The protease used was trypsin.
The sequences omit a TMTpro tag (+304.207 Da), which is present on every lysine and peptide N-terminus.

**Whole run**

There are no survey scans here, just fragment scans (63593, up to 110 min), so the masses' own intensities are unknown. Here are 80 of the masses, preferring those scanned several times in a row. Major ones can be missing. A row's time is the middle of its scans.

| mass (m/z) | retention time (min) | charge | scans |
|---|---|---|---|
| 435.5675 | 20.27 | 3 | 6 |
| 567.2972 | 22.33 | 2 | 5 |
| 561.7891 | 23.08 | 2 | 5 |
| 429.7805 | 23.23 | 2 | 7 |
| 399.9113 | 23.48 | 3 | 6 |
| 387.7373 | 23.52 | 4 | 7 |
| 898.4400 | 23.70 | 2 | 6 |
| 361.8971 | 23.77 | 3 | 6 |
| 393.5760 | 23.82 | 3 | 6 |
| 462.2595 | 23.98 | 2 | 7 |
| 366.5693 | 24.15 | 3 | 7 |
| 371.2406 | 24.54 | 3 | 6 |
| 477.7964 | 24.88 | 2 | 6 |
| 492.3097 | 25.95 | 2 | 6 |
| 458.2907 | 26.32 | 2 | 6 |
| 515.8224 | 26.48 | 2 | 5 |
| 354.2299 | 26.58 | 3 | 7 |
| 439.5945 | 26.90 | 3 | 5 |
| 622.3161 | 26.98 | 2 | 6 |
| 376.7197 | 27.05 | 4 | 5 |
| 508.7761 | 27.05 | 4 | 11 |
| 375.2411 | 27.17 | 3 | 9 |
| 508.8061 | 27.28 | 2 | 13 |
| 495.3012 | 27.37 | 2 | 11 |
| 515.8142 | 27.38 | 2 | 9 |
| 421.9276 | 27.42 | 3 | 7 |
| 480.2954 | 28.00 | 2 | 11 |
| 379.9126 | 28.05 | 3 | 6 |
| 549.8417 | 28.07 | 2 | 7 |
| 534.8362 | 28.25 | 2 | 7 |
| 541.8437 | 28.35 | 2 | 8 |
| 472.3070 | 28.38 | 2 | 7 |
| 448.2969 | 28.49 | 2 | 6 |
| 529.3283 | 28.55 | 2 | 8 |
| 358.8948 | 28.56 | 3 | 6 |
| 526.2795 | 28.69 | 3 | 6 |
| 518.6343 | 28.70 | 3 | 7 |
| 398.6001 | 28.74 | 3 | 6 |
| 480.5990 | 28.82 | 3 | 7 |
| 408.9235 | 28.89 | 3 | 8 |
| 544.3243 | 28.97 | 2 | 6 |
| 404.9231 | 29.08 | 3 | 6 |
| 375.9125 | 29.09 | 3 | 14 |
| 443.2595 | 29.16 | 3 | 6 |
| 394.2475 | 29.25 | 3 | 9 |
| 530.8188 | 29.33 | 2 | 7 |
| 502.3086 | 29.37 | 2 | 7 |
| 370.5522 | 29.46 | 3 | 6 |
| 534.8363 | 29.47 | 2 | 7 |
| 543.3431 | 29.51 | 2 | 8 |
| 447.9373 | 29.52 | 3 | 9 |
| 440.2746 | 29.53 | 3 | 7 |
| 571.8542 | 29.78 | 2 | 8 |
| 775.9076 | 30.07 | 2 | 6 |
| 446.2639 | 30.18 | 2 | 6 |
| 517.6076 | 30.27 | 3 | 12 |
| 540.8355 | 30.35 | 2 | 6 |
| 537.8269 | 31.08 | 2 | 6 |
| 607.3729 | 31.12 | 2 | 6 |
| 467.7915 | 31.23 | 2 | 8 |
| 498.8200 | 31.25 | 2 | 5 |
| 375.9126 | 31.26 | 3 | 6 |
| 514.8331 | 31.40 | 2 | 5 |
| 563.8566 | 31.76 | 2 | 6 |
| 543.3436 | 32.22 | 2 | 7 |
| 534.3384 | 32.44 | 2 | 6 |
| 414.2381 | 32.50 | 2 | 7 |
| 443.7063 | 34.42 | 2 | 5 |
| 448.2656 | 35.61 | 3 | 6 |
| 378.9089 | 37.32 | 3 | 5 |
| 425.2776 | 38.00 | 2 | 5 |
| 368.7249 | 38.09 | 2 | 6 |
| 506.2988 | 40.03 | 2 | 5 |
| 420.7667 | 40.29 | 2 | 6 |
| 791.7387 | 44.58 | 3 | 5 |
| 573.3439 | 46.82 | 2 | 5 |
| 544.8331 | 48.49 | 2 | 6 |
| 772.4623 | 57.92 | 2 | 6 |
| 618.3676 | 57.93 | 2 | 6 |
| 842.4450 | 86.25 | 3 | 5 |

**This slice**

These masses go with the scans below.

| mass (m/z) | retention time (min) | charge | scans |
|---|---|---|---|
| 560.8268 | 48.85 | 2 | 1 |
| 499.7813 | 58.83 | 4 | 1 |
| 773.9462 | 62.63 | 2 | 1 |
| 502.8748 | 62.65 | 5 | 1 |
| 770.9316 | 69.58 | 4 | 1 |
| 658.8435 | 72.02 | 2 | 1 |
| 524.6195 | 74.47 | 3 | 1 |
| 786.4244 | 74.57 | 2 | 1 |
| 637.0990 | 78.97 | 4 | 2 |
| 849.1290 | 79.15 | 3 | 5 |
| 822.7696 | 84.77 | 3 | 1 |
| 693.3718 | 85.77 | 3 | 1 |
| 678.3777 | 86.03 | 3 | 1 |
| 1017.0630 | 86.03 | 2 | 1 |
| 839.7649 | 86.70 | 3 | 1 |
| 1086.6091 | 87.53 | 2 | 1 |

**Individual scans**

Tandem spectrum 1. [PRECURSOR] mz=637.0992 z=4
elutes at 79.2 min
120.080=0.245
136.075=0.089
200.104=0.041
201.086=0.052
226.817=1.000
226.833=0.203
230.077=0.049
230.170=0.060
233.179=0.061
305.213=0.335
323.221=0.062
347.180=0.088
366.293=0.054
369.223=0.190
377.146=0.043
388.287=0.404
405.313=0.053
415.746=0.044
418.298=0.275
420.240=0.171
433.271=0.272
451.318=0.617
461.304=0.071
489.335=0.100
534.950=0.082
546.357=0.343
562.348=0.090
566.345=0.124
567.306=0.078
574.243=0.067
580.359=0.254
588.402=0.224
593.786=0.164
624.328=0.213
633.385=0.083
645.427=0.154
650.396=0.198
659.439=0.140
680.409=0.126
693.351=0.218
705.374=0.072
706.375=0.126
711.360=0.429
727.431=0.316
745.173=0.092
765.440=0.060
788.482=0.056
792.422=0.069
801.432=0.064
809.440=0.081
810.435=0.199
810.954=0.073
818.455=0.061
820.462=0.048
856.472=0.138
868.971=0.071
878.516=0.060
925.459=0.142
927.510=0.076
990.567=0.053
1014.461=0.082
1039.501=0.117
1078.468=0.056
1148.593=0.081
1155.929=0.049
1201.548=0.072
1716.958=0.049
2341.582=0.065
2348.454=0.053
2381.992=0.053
Putative peptide: DFGSVDNFKAEFEK
Reliability: 99%
Peak labels:
mz,ion
120.080,immonium F
305.213,cleaved tag
377.146,DNF internal
420.240,b1
451.318,y1
562.348,y2-H2O
567.306,b2
580.359,y2
624.328,b3
633.385,KAE internal
680.409,y6²⁺
693.351,b4-H2O
711.360,b4
727.431,y3
792.422,b5-H2O
801.432,b9-NH3²⁺
809.440,DNFK internal
810.435,b5
810.954,y8²⁺
856.472,y4
925.459,b6
927.510,y5
1039.501,b7
Probable co-eluting peptide: ALVAENMDLPAIPPR/3 at m/z 637.69, with y3 369.223, b2 489.335, b3 588.402, y6 650.396, b4 659.439, b5 788.482, b8 1148.593

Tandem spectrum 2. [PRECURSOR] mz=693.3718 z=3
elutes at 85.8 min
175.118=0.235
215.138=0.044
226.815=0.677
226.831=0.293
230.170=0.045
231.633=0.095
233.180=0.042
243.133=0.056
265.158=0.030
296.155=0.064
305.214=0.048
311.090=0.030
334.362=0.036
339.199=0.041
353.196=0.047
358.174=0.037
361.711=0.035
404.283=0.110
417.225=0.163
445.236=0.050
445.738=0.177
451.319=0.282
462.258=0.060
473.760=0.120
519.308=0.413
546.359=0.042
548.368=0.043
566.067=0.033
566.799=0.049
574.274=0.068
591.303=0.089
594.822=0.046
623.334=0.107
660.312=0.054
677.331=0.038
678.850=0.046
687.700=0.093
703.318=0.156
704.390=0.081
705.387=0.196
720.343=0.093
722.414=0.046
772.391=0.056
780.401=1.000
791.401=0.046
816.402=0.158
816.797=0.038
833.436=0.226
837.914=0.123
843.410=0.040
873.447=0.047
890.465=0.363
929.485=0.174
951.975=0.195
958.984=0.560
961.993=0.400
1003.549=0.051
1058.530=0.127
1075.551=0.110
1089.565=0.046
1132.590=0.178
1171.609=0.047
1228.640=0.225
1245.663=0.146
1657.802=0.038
Putative peptide: VDWQGLEIIEEMRR
Reliability: 99%
Peak labels:
mz,ion
175.118,y1
215.138,LE-CO internal
231.633,y3²⁺
243.133,LE internal
296.155,y4²⁺
305.214,cleaved tag
404.283,b1
445.236,y3-NH3
462.258,y3
473.760,y7²⁺
519.308,b2
574.274,y4-NH3
591.303,y4
594.822,y9²⁺
623.334,y10²⁺
678.850,y11-NH3²⁺
687.700,precursor-NH3³⁺
703.318,y5-NH3
705.387,b3
720.343,y5
780.401,y12²⁺
816.402,y6-NH3
837.914,y13²⁺
873.447,b5-NH3
890.465,b5
929.485,y7-NH3
1003.549,b6
1058.530,y8-NH3
1075.551,y8
1132.590,b7
1171.609,y9-NH3
1228.640,b8-NH3
1657.802,y13-NH3

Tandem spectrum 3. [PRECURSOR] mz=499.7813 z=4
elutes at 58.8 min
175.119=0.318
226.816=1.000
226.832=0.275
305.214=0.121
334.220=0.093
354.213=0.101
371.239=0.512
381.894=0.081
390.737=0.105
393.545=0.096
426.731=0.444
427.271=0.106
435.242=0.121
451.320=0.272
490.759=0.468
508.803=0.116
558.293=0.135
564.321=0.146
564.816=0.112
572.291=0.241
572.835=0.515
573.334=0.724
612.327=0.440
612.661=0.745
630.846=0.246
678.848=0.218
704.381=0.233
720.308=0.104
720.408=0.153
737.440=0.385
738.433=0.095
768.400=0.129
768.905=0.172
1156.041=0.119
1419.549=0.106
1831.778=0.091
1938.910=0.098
Putative peptide: REFDQYVNLRPVR
Reliability: 99%
Peak labels:
mz,ion
175.119,y1
305.214,cleaved tag
354.213,y3-NH3
371.239,y3
426.731,b4²⁺
427.271,y7²⁺
490.759,b5²⁺
508.803,y8²⁺
564.321,y9-NH3²⁺
572.291,b6²⁺
572.835,y9²⁺
573.334,b2-NH3
678.848,b8²⁺
768.400,y12²⁺
768.905,y12²⁺ M+1

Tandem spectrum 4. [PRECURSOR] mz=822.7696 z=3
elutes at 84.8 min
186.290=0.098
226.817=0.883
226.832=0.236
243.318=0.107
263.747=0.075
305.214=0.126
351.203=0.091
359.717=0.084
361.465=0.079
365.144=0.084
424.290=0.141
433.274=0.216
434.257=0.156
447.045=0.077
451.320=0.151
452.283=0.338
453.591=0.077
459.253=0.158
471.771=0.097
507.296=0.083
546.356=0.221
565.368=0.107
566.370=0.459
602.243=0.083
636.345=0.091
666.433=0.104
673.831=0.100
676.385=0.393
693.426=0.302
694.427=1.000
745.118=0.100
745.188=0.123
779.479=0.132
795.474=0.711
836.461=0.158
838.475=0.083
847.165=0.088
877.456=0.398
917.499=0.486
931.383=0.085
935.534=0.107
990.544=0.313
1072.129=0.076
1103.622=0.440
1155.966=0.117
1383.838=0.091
Putative peptide: QITDDLMNQPAVTVTNFVR
Reliability: 90%
Peak labels:
mz,ion
305.214,cleaved tag
433.274,b1
546.356,b2
636.345,y5
836.461,y7
877.456,b5
935.534,y8
990.544,b6
1103.622,y10

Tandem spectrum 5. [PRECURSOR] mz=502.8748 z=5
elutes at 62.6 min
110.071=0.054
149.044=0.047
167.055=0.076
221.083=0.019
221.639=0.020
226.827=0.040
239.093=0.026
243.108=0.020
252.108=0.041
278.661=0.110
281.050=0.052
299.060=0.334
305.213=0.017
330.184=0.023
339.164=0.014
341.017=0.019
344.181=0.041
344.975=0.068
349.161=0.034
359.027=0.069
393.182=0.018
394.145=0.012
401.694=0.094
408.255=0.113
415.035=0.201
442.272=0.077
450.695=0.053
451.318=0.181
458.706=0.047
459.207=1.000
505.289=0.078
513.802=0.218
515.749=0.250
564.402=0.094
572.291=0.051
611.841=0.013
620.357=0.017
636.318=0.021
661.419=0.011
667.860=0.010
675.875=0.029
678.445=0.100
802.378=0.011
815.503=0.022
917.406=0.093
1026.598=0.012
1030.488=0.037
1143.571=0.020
Putative peptide: HNMDDILQNVPNHNIK
Reliability: 99%
Peak labels:
mz,ion
110.071,immonium H
221.639,b1²⁺
243.108,QN internal
252.108,NH internal
278.661,b2²⁺
305.213,cleaved tag
344.181,b3²⁺
349.161,PNH internal
393.182,b4-NH3²⁺
401.694,b4²⁺
408.255,y4²⁺
442.272,b1
450.695,b5-NH3²⁺
451.318,y1
459.207,b5²⁺
505.289,y6-NH3²⁺
513.802,y6²⁺
515.749,b6²⁺
564.402,y2
572.291,b7²⁺
611.841,y8-NH3²⁺
620.357,y8²⁺
636.318,b8²⁺
661.419,y3-NH3
675.875,y9-NH3²⁺
678.445,y3
802.378,b4
815.503,y4
917.406,b5
1026.598,y6
1030.488,b6
1143.571,b7

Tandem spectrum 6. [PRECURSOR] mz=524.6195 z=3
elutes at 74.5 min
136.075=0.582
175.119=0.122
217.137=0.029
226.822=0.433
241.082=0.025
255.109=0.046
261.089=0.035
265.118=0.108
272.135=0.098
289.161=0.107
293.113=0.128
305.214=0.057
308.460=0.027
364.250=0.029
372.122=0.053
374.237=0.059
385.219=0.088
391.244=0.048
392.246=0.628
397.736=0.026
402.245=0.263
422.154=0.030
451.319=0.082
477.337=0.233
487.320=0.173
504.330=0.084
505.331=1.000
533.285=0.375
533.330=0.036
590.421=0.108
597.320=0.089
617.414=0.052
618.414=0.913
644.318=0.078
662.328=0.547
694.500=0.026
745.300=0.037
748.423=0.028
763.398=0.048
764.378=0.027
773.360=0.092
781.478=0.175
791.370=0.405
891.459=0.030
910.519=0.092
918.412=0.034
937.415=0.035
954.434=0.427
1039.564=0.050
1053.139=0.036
Putative peptide: SIIYEEMLNR
Reliability: 99%
Peak labels:
mz,ion
136.075,immonium Y
175.119,y1
261.089,EM internal
265.118,YE-CO internal
272.135,y2-NH3
289.161,y2
293.113,YE internal
305.214,cleaved tag
364.250,a1
385.219,y3-NH3
392.246,b1
402.245,y3
422.154,YEE internal
477.337,a2
487.320,b2-H2O
505.331,b2
533.285,y4
590.421,a3
618.414,b3
644.318,y5-H2O
662.328,y5
773.360,y6-H2O
781.478,b4
791.370,y6
910.519,b5
937.415,y7-NH3
954.434,y7
1039.564,b6

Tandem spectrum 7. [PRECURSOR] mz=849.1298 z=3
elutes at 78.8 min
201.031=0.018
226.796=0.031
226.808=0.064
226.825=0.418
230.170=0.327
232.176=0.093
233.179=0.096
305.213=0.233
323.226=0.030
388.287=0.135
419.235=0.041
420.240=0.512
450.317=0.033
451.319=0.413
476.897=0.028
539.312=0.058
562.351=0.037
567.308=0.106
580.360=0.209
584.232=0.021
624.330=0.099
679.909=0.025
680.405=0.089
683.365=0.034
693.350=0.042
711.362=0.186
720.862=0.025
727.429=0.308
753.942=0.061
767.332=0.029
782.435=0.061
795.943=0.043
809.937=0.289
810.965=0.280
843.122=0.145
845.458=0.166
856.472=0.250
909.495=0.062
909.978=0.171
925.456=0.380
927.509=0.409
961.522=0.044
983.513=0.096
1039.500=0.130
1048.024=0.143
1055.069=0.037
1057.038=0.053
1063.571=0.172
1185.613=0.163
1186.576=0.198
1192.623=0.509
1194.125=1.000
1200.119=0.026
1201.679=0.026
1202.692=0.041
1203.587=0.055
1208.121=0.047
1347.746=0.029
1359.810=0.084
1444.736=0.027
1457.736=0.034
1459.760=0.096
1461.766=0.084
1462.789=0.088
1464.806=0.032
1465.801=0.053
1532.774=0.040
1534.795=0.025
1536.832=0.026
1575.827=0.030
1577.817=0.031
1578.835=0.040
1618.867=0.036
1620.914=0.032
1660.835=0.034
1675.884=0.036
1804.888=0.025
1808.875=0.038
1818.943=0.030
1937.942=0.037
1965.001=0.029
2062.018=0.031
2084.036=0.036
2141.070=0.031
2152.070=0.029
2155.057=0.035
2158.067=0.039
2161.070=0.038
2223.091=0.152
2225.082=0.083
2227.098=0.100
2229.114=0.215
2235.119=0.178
The same neutral mass as scan 1, in a different charge state and at about the same time. Shared peaks include scan 1's b7, y1, y2, y3, y4, y5, y6²⁺ and y8²⁺.
Putative peptide: DFGSVDNFKAEFEK
Reliability: 99%
Peak labels:
mz,ion
305.213,cleaved tag
420.240,b1
451.319,y1
539.312,a2
562.351,y2-H2O
567.308,b2
580.360,y2
624.330,b3
680.405,y6²⁺
683.365,a4
693.350,b4-H2O
711.362,b4
727.429,y3
753.942,y7²⁺
809.937,b9²⁺
810.965,y8²⁺
843.122,precursor-H2O³⁺
845.458,b10²⁺
856.472,y4
909.495,y5-H2O
909.978,b11²⁺
925.456,b6
927.509,y5
961.522,y11²⁺
983.513,b12²⁺
1039.500,b7
1048.024,b13²⁺
1063.571,y13²⁺
1186.576,b8
1359.810,y6
1618.867,b9
1620.914,y8
1818.943,b11

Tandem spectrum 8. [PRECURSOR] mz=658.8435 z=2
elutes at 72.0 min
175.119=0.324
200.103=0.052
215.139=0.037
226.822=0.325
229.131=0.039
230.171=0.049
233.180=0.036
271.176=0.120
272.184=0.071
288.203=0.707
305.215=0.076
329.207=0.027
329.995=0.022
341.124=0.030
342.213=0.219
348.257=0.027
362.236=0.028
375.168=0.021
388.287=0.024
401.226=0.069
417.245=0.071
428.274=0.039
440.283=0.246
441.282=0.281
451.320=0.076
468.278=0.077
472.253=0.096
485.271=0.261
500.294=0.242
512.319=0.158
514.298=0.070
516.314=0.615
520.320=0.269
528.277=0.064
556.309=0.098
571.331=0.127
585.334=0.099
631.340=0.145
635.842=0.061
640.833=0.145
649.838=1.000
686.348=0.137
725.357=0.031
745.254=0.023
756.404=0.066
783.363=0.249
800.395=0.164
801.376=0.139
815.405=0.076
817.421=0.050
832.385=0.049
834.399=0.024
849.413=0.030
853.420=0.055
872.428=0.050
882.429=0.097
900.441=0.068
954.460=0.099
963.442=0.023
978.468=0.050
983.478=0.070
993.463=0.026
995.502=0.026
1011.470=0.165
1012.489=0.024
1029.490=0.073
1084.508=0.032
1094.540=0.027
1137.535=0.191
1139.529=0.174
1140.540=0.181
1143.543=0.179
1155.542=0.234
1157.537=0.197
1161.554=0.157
Putative peptide: no confident match

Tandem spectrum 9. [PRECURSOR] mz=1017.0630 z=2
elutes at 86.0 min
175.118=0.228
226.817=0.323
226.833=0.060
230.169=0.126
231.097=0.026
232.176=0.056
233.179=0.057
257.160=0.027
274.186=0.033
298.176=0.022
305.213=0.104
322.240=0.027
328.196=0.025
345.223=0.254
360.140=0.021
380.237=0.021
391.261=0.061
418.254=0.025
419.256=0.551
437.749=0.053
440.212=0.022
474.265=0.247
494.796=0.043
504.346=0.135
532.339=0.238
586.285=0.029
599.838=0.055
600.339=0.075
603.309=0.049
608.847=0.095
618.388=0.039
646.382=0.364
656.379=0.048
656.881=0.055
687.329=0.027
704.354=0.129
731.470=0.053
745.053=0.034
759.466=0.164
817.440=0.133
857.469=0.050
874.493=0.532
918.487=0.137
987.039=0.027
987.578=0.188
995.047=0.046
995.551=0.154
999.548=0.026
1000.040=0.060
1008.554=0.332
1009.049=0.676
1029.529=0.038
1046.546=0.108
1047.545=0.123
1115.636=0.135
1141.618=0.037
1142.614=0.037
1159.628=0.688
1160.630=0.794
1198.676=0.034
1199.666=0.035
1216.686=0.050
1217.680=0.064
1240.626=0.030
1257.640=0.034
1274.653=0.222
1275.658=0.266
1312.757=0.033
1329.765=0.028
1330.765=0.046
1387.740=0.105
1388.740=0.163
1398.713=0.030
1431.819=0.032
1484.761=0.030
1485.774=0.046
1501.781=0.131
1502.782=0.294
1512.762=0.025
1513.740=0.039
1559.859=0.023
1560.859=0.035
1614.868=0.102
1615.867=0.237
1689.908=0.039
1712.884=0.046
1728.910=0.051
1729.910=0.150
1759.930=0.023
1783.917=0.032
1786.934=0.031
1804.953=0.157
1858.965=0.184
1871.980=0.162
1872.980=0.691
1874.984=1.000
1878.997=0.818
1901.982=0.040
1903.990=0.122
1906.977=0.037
Putative peptide: NLNLDLQTLTEEAVR
Reliability: 99%
Peak labels:
mz,ion
175.118,y1
231.097,TE internal
257.160,y2-NH3
274.186,y2
305.213,cleaved tag
328.196,y3-NH3
345.223,y3
360.140,TEE internal
391.261,a1
419.256,b1
474.265,y4
504.346,a2
532.339,b2
586.285,y5-NH3
603.309,y5
618.388,a3
646.382,b3
687.329,y6-NH3
704.354,y6
731.470,a4
759.466,b4
817.440,y7
857.469,b5-NH3
874.493,b5
918.487,y8
987.578,b6
1008.554,precursor-NH3²⁺
1009.049,precursor-NH3²⁺ M+1
1046.546,y9
1047.545,y9 M+1
1115.636,b7
1141.618,y10-H2O
1142.614,y10-H2O M+1
1159.628,y10
1160.630,y10 M+1
1198.676,b8-H2O
1199.666,b8-NH3
1216.686,b8
1217.680,b8 M+1
1274.653,y11
1275.658,y11 M+1
1329.765,b9
1387.740,y12
1388.740,y12 M+1
1484.761,y13-NH3
1485.774,y13-NH3 M+1
1501.781,y13
1559.859,b11
1560.859,b11 M+1
1614.868,y14
1759.930,b13

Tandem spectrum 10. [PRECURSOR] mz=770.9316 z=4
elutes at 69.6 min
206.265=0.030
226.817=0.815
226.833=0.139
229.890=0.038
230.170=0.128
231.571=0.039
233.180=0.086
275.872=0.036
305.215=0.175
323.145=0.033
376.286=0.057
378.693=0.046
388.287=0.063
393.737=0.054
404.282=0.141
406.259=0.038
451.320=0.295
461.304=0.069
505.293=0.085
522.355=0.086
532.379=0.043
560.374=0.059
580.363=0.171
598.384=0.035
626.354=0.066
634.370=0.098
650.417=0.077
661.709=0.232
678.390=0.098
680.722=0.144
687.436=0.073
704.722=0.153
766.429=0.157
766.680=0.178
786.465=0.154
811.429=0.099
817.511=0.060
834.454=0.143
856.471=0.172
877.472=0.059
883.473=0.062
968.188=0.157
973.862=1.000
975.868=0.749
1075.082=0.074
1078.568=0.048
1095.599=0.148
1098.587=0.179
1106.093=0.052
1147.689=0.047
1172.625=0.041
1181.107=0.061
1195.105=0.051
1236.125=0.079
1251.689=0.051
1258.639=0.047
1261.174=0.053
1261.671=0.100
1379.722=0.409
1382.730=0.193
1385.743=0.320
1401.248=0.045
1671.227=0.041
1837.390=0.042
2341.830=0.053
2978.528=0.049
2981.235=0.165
Putative peptide: VGVSGLYDRPSKDEIFEEK
Reliability: 99%
Peak labels:
mz,ion
305.215,cleaved tag
376.286,a1
404.282,b1
451.320,y1
461.304,b2
532.379,a3
560.374,b3
580.363,y2
626.354,b9²⁺
661.709,b13³⁺
704.722,b14³⁺
766.429,precursor-H2O⁴⁺
766.680,precursor-NH3⁴⁺
817.511,b6
834.454,b17³⁺
856.471,y4
877.472,b18³⁺
1095.599,b8
1251.689,b9
1261.174,y16²⁺
1261.671,y16²⁺ M+1

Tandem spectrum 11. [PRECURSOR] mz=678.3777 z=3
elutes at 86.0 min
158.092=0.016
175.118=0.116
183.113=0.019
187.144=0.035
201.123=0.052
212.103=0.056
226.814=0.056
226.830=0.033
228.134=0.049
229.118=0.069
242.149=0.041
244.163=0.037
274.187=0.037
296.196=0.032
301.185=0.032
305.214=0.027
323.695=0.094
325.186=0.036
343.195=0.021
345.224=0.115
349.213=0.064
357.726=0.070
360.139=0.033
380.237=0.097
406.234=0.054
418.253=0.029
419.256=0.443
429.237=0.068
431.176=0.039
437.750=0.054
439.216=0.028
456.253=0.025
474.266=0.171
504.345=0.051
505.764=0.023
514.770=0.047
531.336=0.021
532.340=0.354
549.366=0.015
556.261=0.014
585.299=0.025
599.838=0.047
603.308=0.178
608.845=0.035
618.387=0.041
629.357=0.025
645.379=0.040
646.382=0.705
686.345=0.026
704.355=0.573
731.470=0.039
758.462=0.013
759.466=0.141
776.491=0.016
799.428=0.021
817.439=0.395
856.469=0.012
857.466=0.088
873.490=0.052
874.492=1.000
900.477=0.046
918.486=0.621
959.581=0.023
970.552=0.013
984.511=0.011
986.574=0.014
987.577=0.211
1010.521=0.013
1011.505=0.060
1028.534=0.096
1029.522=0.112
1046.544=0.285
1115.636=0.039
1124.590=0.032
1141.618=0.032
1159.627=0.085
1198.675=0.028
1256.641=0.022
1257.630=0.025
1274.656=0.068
Same neutral mass as scan 9, in a different charge state and at about the same time. Shared peaks include scan 9's y4, y5, y6, y7, y8, y9, y10 and y11.
Putative peptide: NLNLDLQTLTEEAVR
Reliability: 99%
Peak labels:
mz,ion
158.092,y1-NH3
175.118,y1
201.123,LD-CO internal
228.134,LN internal
229.118,LD internal
242.149,LQ internal
274.187,y2
305.214,cleaved tag
325.186,LQT-H2O internal
343.195,LQT internal
345.224,y3
360.139,TEE internal
419.256,b1
431.176,TEEA internal
456.253,y4-H2O
474.266,y4
504.345,a2
514.770,y9-H2O²⁺
532.340,b2
585.299,y5-H2O
603.308,y5
618.387,a3
629.357,b3-NH3
646.382,b3
686.345,y6-H2O
704.355,y6
731.470,a4
759.466,b4
799.428,y7-H2O
817.439,y7
857.466,b5-NH3
874.492,b5
900.477,y8-H2O
918.486,y8
959.581,a6
970.552,b6-NH3
987.577,b6
1028.534,y9-H2O
1029.522,y9-NH3
1046.544,y9
1115.636,b7
1141.618,y10-H2O
1159.627,y10
1198.675,b8-H2O
1256.641,y11-H2O
1257.630,y11-NH3
1274.656,y11

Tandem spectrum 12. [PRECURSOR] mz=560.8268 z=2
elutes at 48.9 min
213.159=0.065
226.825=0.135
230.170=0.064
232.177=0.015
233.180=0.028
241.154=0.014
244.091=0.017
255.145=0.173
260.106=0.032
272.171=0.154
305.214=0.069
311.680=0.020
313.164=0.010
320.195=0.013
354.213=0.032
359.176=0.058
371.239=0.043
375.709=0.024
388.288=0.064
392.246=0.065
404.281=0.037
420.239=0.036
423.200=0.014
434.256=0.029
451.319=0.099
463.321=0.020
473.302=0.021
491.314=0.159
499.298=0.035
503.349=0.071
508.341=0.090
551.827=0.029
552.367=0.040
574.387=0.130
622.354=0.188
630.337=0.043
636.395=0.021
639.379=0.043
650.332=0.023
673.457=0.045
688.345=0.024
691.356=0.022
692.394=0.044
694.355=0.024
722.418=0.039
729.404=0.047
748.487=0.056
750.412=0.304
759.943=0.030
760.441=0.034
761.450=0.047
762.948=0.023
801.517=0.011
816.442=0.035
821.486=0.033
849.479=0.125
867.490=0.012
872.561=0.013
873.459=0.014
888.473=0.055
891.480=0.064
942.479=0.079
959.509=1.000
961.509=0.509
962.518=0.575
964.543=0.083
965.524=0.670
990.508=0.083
Putative peptide: SVMQVPR
Reliability: 98%
Peak labels:
mz,ion
255.145,y2-NH3
272.171,y2
305.214,cleaved tag
354.213,y3-NH3
359.176,VMQ internal
371.239,y3
392.246,b1
463.321,a2
473.302,b2-H2O
491.314,b2
499.298,y4
622.354,b3
630.337,y5
722.418,a4
729.404,y6
750.412,b4
821.486,a5
849.479,b5

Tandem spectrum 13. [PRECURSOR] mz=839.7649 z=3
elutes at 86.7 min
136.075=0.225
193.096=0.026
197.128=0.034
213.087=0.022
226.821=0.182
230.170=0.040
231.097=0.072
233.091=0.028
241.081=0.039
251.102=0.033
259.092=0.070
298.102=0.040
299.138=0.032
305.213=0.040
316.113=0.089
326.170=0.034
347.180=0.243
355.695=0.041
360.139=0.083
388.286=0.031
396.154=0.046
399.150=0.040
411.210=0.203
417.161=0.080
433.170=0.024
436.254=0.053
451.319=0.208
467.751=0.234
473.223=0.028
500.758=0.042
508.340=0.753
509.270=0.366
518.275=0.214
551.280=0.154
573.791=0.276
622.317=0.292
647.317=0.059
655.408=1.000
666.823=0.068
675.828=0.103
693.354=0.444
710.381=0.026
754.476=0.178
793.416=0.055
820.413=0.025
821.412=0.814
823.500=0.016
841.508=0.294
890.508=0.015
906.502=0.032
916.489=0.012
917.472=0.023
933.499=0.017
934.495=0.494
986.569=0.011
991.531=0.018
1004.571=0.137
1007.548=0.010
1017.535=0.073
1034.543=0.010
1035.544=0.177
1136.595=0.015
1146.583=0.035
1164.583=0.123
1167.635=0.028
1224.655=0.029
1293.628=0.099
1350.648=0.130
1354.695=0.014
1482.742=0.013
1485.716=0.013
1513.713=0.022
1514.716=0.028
Putative peptide: MDAAQLTEEGYYSVFGK
Reliability: 99%
Peak labels:
mz,ion
136.075,immonium Y
213.087,TE-H2O internal
231.097,TE internal
233.091,YS-H2O internal
241.081,EE-H2O internal
251.102,YS internal
259.092,EE internal
298.102,EEG-H2O internal
305.213,cleaved tag
316.113,EEG internal
360.139,TEE internal
417.161,TEEG internal
436.254,b1
451.319,y1
473.223,LTEE internal
508.340,y2
551.280,b2
622.317,b3
655.408,y3
693.354,b4
754.476,y4
793.416,a5
821.412,b5
823.500,y5-H2O
841.508,y5
906.502,a6
916.489,b6-H2O
917.472,b6-NH3
934.495,b6
986.569,y6-H2O
1004.571,y6
1007.548,a7
1017.535,b7-H2O
1035.544,b7
1136.595,a8
1146.583,b8-H2O
1164.583,b8
1167.635,y7
1224.655,y8
1293.628,b9
1350.648,b10
1482.742,y10
1485.716,a11
1513.713,b11
1514.716,b11 M+1

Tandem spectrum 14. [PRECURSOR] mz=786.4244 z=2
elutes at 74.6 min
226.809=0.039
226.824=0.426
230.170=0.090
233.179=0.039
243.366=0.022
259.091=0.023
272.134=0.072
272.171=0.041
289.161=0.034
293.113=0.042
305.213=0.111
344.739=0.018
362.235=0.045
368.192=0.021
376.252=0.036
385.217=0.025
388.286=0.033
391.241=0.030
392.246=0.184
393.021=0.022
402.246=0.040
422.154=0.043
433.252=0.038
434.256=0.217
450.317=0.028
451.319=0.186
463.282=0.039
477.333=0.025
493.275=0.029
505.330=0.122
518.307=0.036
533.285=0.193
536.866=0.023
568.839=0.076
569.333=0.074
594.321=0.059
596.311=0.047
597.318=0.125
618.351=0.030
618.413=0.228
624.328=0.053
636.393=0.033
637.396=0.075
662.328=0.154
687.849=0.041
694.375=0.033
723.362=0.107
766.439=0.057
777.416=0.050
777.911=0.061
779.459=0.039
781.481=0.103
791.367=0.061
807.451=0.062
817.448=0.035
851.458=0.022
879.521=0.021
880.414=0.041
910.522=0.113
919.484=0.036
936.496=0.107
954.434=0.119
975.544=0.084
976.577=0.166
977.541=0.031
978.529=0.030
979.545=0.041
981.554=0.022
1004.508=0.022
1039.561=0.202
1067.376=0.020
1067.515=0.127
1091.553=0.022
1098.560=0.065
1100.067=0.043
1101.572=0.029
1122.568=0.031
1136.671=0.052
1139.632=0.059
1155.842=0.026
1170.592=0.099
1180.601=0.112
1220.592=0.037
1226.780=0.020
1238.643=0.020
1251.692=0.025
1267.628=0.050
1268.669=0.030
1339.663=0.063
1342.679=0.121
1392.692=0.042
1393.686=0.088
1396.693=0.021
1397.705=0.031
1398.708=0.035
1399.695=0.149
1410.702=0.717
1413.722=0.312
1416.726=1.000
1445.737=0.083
Same neutral mass as scan 6, at another charge and at about the same time. The peaks in common include scan 6's b5, b6, y2, y3, y4, y5, y6 and y7.
Putative peptide: SIIYEEMLNR
Reliability: 99%
Peak labels:
mz,ion
272.134,y2-NH3
289.161,y2
305.213,cleaved tag
385.217,y3-NH3
392.246,b1
402.246,y3
422.154,YEE internal
477.333,a2
505.330,b2
533.285,y4
618.413,b3
662.328,y5
777.416,precursor-H2O²⁺
777.911,precursor-NH3²⁺
781.481,b4
791.367,y6
910.522,b5
954.434,y7
1039.561,b6
1067.515,y8
1170.592,b7
1180.601,y9
Probable co-eluting peptide: EYPLEWK/2 at m/z 786.95, with y1 451.319, b2 597.318, y2 637.396, b3 694.375, y3 766.439, b4 807.451, y4 879.521, b5 936.496, y5 976.577, y6 1139.632

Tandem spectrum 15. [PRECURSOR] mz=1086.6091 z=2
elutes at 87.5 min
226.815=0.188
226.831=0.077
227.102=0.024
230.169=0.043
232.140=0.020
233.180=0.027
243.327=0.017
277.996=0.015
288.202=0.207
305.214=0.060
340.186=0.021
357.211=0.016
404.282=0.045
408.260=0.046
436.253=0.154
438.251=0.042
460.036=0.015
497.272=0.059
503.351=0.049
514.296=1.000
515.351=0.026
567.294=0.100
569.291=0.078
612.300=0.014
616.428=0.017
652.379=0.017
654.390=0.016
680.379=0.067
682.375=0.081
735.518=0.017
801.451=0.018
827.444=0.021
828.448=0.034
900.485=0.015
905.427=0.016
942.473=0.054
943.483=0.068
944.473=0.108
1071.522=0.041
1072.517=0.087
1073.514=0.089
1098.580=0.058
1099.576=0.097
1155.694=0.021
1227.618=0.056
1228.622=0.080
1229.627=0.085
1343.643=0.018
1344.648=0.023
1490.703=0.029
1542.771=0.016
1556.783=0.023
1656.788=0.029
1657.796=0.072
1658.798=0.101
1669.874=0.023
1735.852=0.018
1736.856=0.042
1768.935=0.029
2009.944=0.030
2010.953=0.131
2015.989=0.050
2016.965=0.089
Putative peptide: VVLGSEVSPIANIIEDGR
Reliability: 60%
Also possible: another sequence or form, 40%
Peak labels:
mz,ion
232.140,y2
305.214,cleaved tag
404.282,b1
503.351,b2
616.428,b3
1556.783,y15
1669.874,y16
1768.935,y17
Probable co-eluting peptide: MMLFDEPTSALDPELR/2 at m/z 1085.05, with y2 288.202, y4 514.296, b2 567.294, b3 680.379, b4 827.444, b5 942.473, y10 1098.580, y11 1227.618

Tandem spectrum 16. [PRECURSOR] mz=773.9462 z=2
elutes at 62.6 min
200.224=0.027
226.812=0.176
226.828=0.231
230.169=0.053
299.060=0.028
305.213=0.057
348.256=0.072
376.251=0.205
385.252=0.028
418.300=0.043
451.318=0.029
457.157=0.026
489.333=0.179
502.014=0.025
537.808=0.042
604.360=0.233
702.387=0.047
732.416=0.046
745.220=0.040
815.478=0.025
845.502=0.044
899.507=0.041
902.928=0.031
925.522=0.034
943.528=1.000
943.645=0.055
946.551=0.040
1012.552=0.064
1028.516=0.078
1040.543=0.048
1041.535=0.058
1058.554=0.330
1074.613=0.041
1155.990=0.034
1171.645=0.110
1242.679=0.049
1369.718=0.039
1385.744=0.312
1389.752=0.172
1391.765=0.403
Putative peptide: no peptide assigned

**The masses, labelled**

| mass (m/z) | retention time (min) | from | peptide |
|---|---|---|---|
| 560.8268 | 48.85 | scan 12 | SVMQVPR |
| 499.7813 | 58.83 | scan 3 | REFDQYVNLRPVR |
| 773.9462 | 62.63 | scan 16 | unlabelled |
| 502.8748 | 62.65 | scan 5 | HNMDDILQNVPNHNIK |
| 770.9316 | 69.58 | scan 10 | VGVSGLYDRPSKDEIFEEK |
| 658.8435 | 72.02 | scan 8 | unlabelled |
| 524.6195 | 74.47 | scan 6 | SIIYEEMLNR |
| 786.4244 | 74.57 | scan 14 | SIIYEEMLNR |
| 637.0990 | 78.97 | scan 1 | DFGSVDNFKAEFEK |
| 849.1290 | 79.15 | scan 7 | DFGSVDNFKAEFEK |
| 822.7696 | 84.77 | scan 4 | QITDDLMNQPAVTVTNFVR |
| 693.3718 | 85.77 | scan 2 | VDWQGLEIIEEMRR |
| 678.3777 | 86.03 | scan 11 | NLNLDLQTLTEEAVR |
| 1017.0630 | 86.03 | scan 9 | NLNLDLQTLTEEAVR |
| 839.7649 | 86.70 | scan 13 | MDAAQLTEEGYYSVFGK |
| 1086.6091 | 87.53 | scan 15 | VVLGSEVSPIANIIEDGR (uncertain) |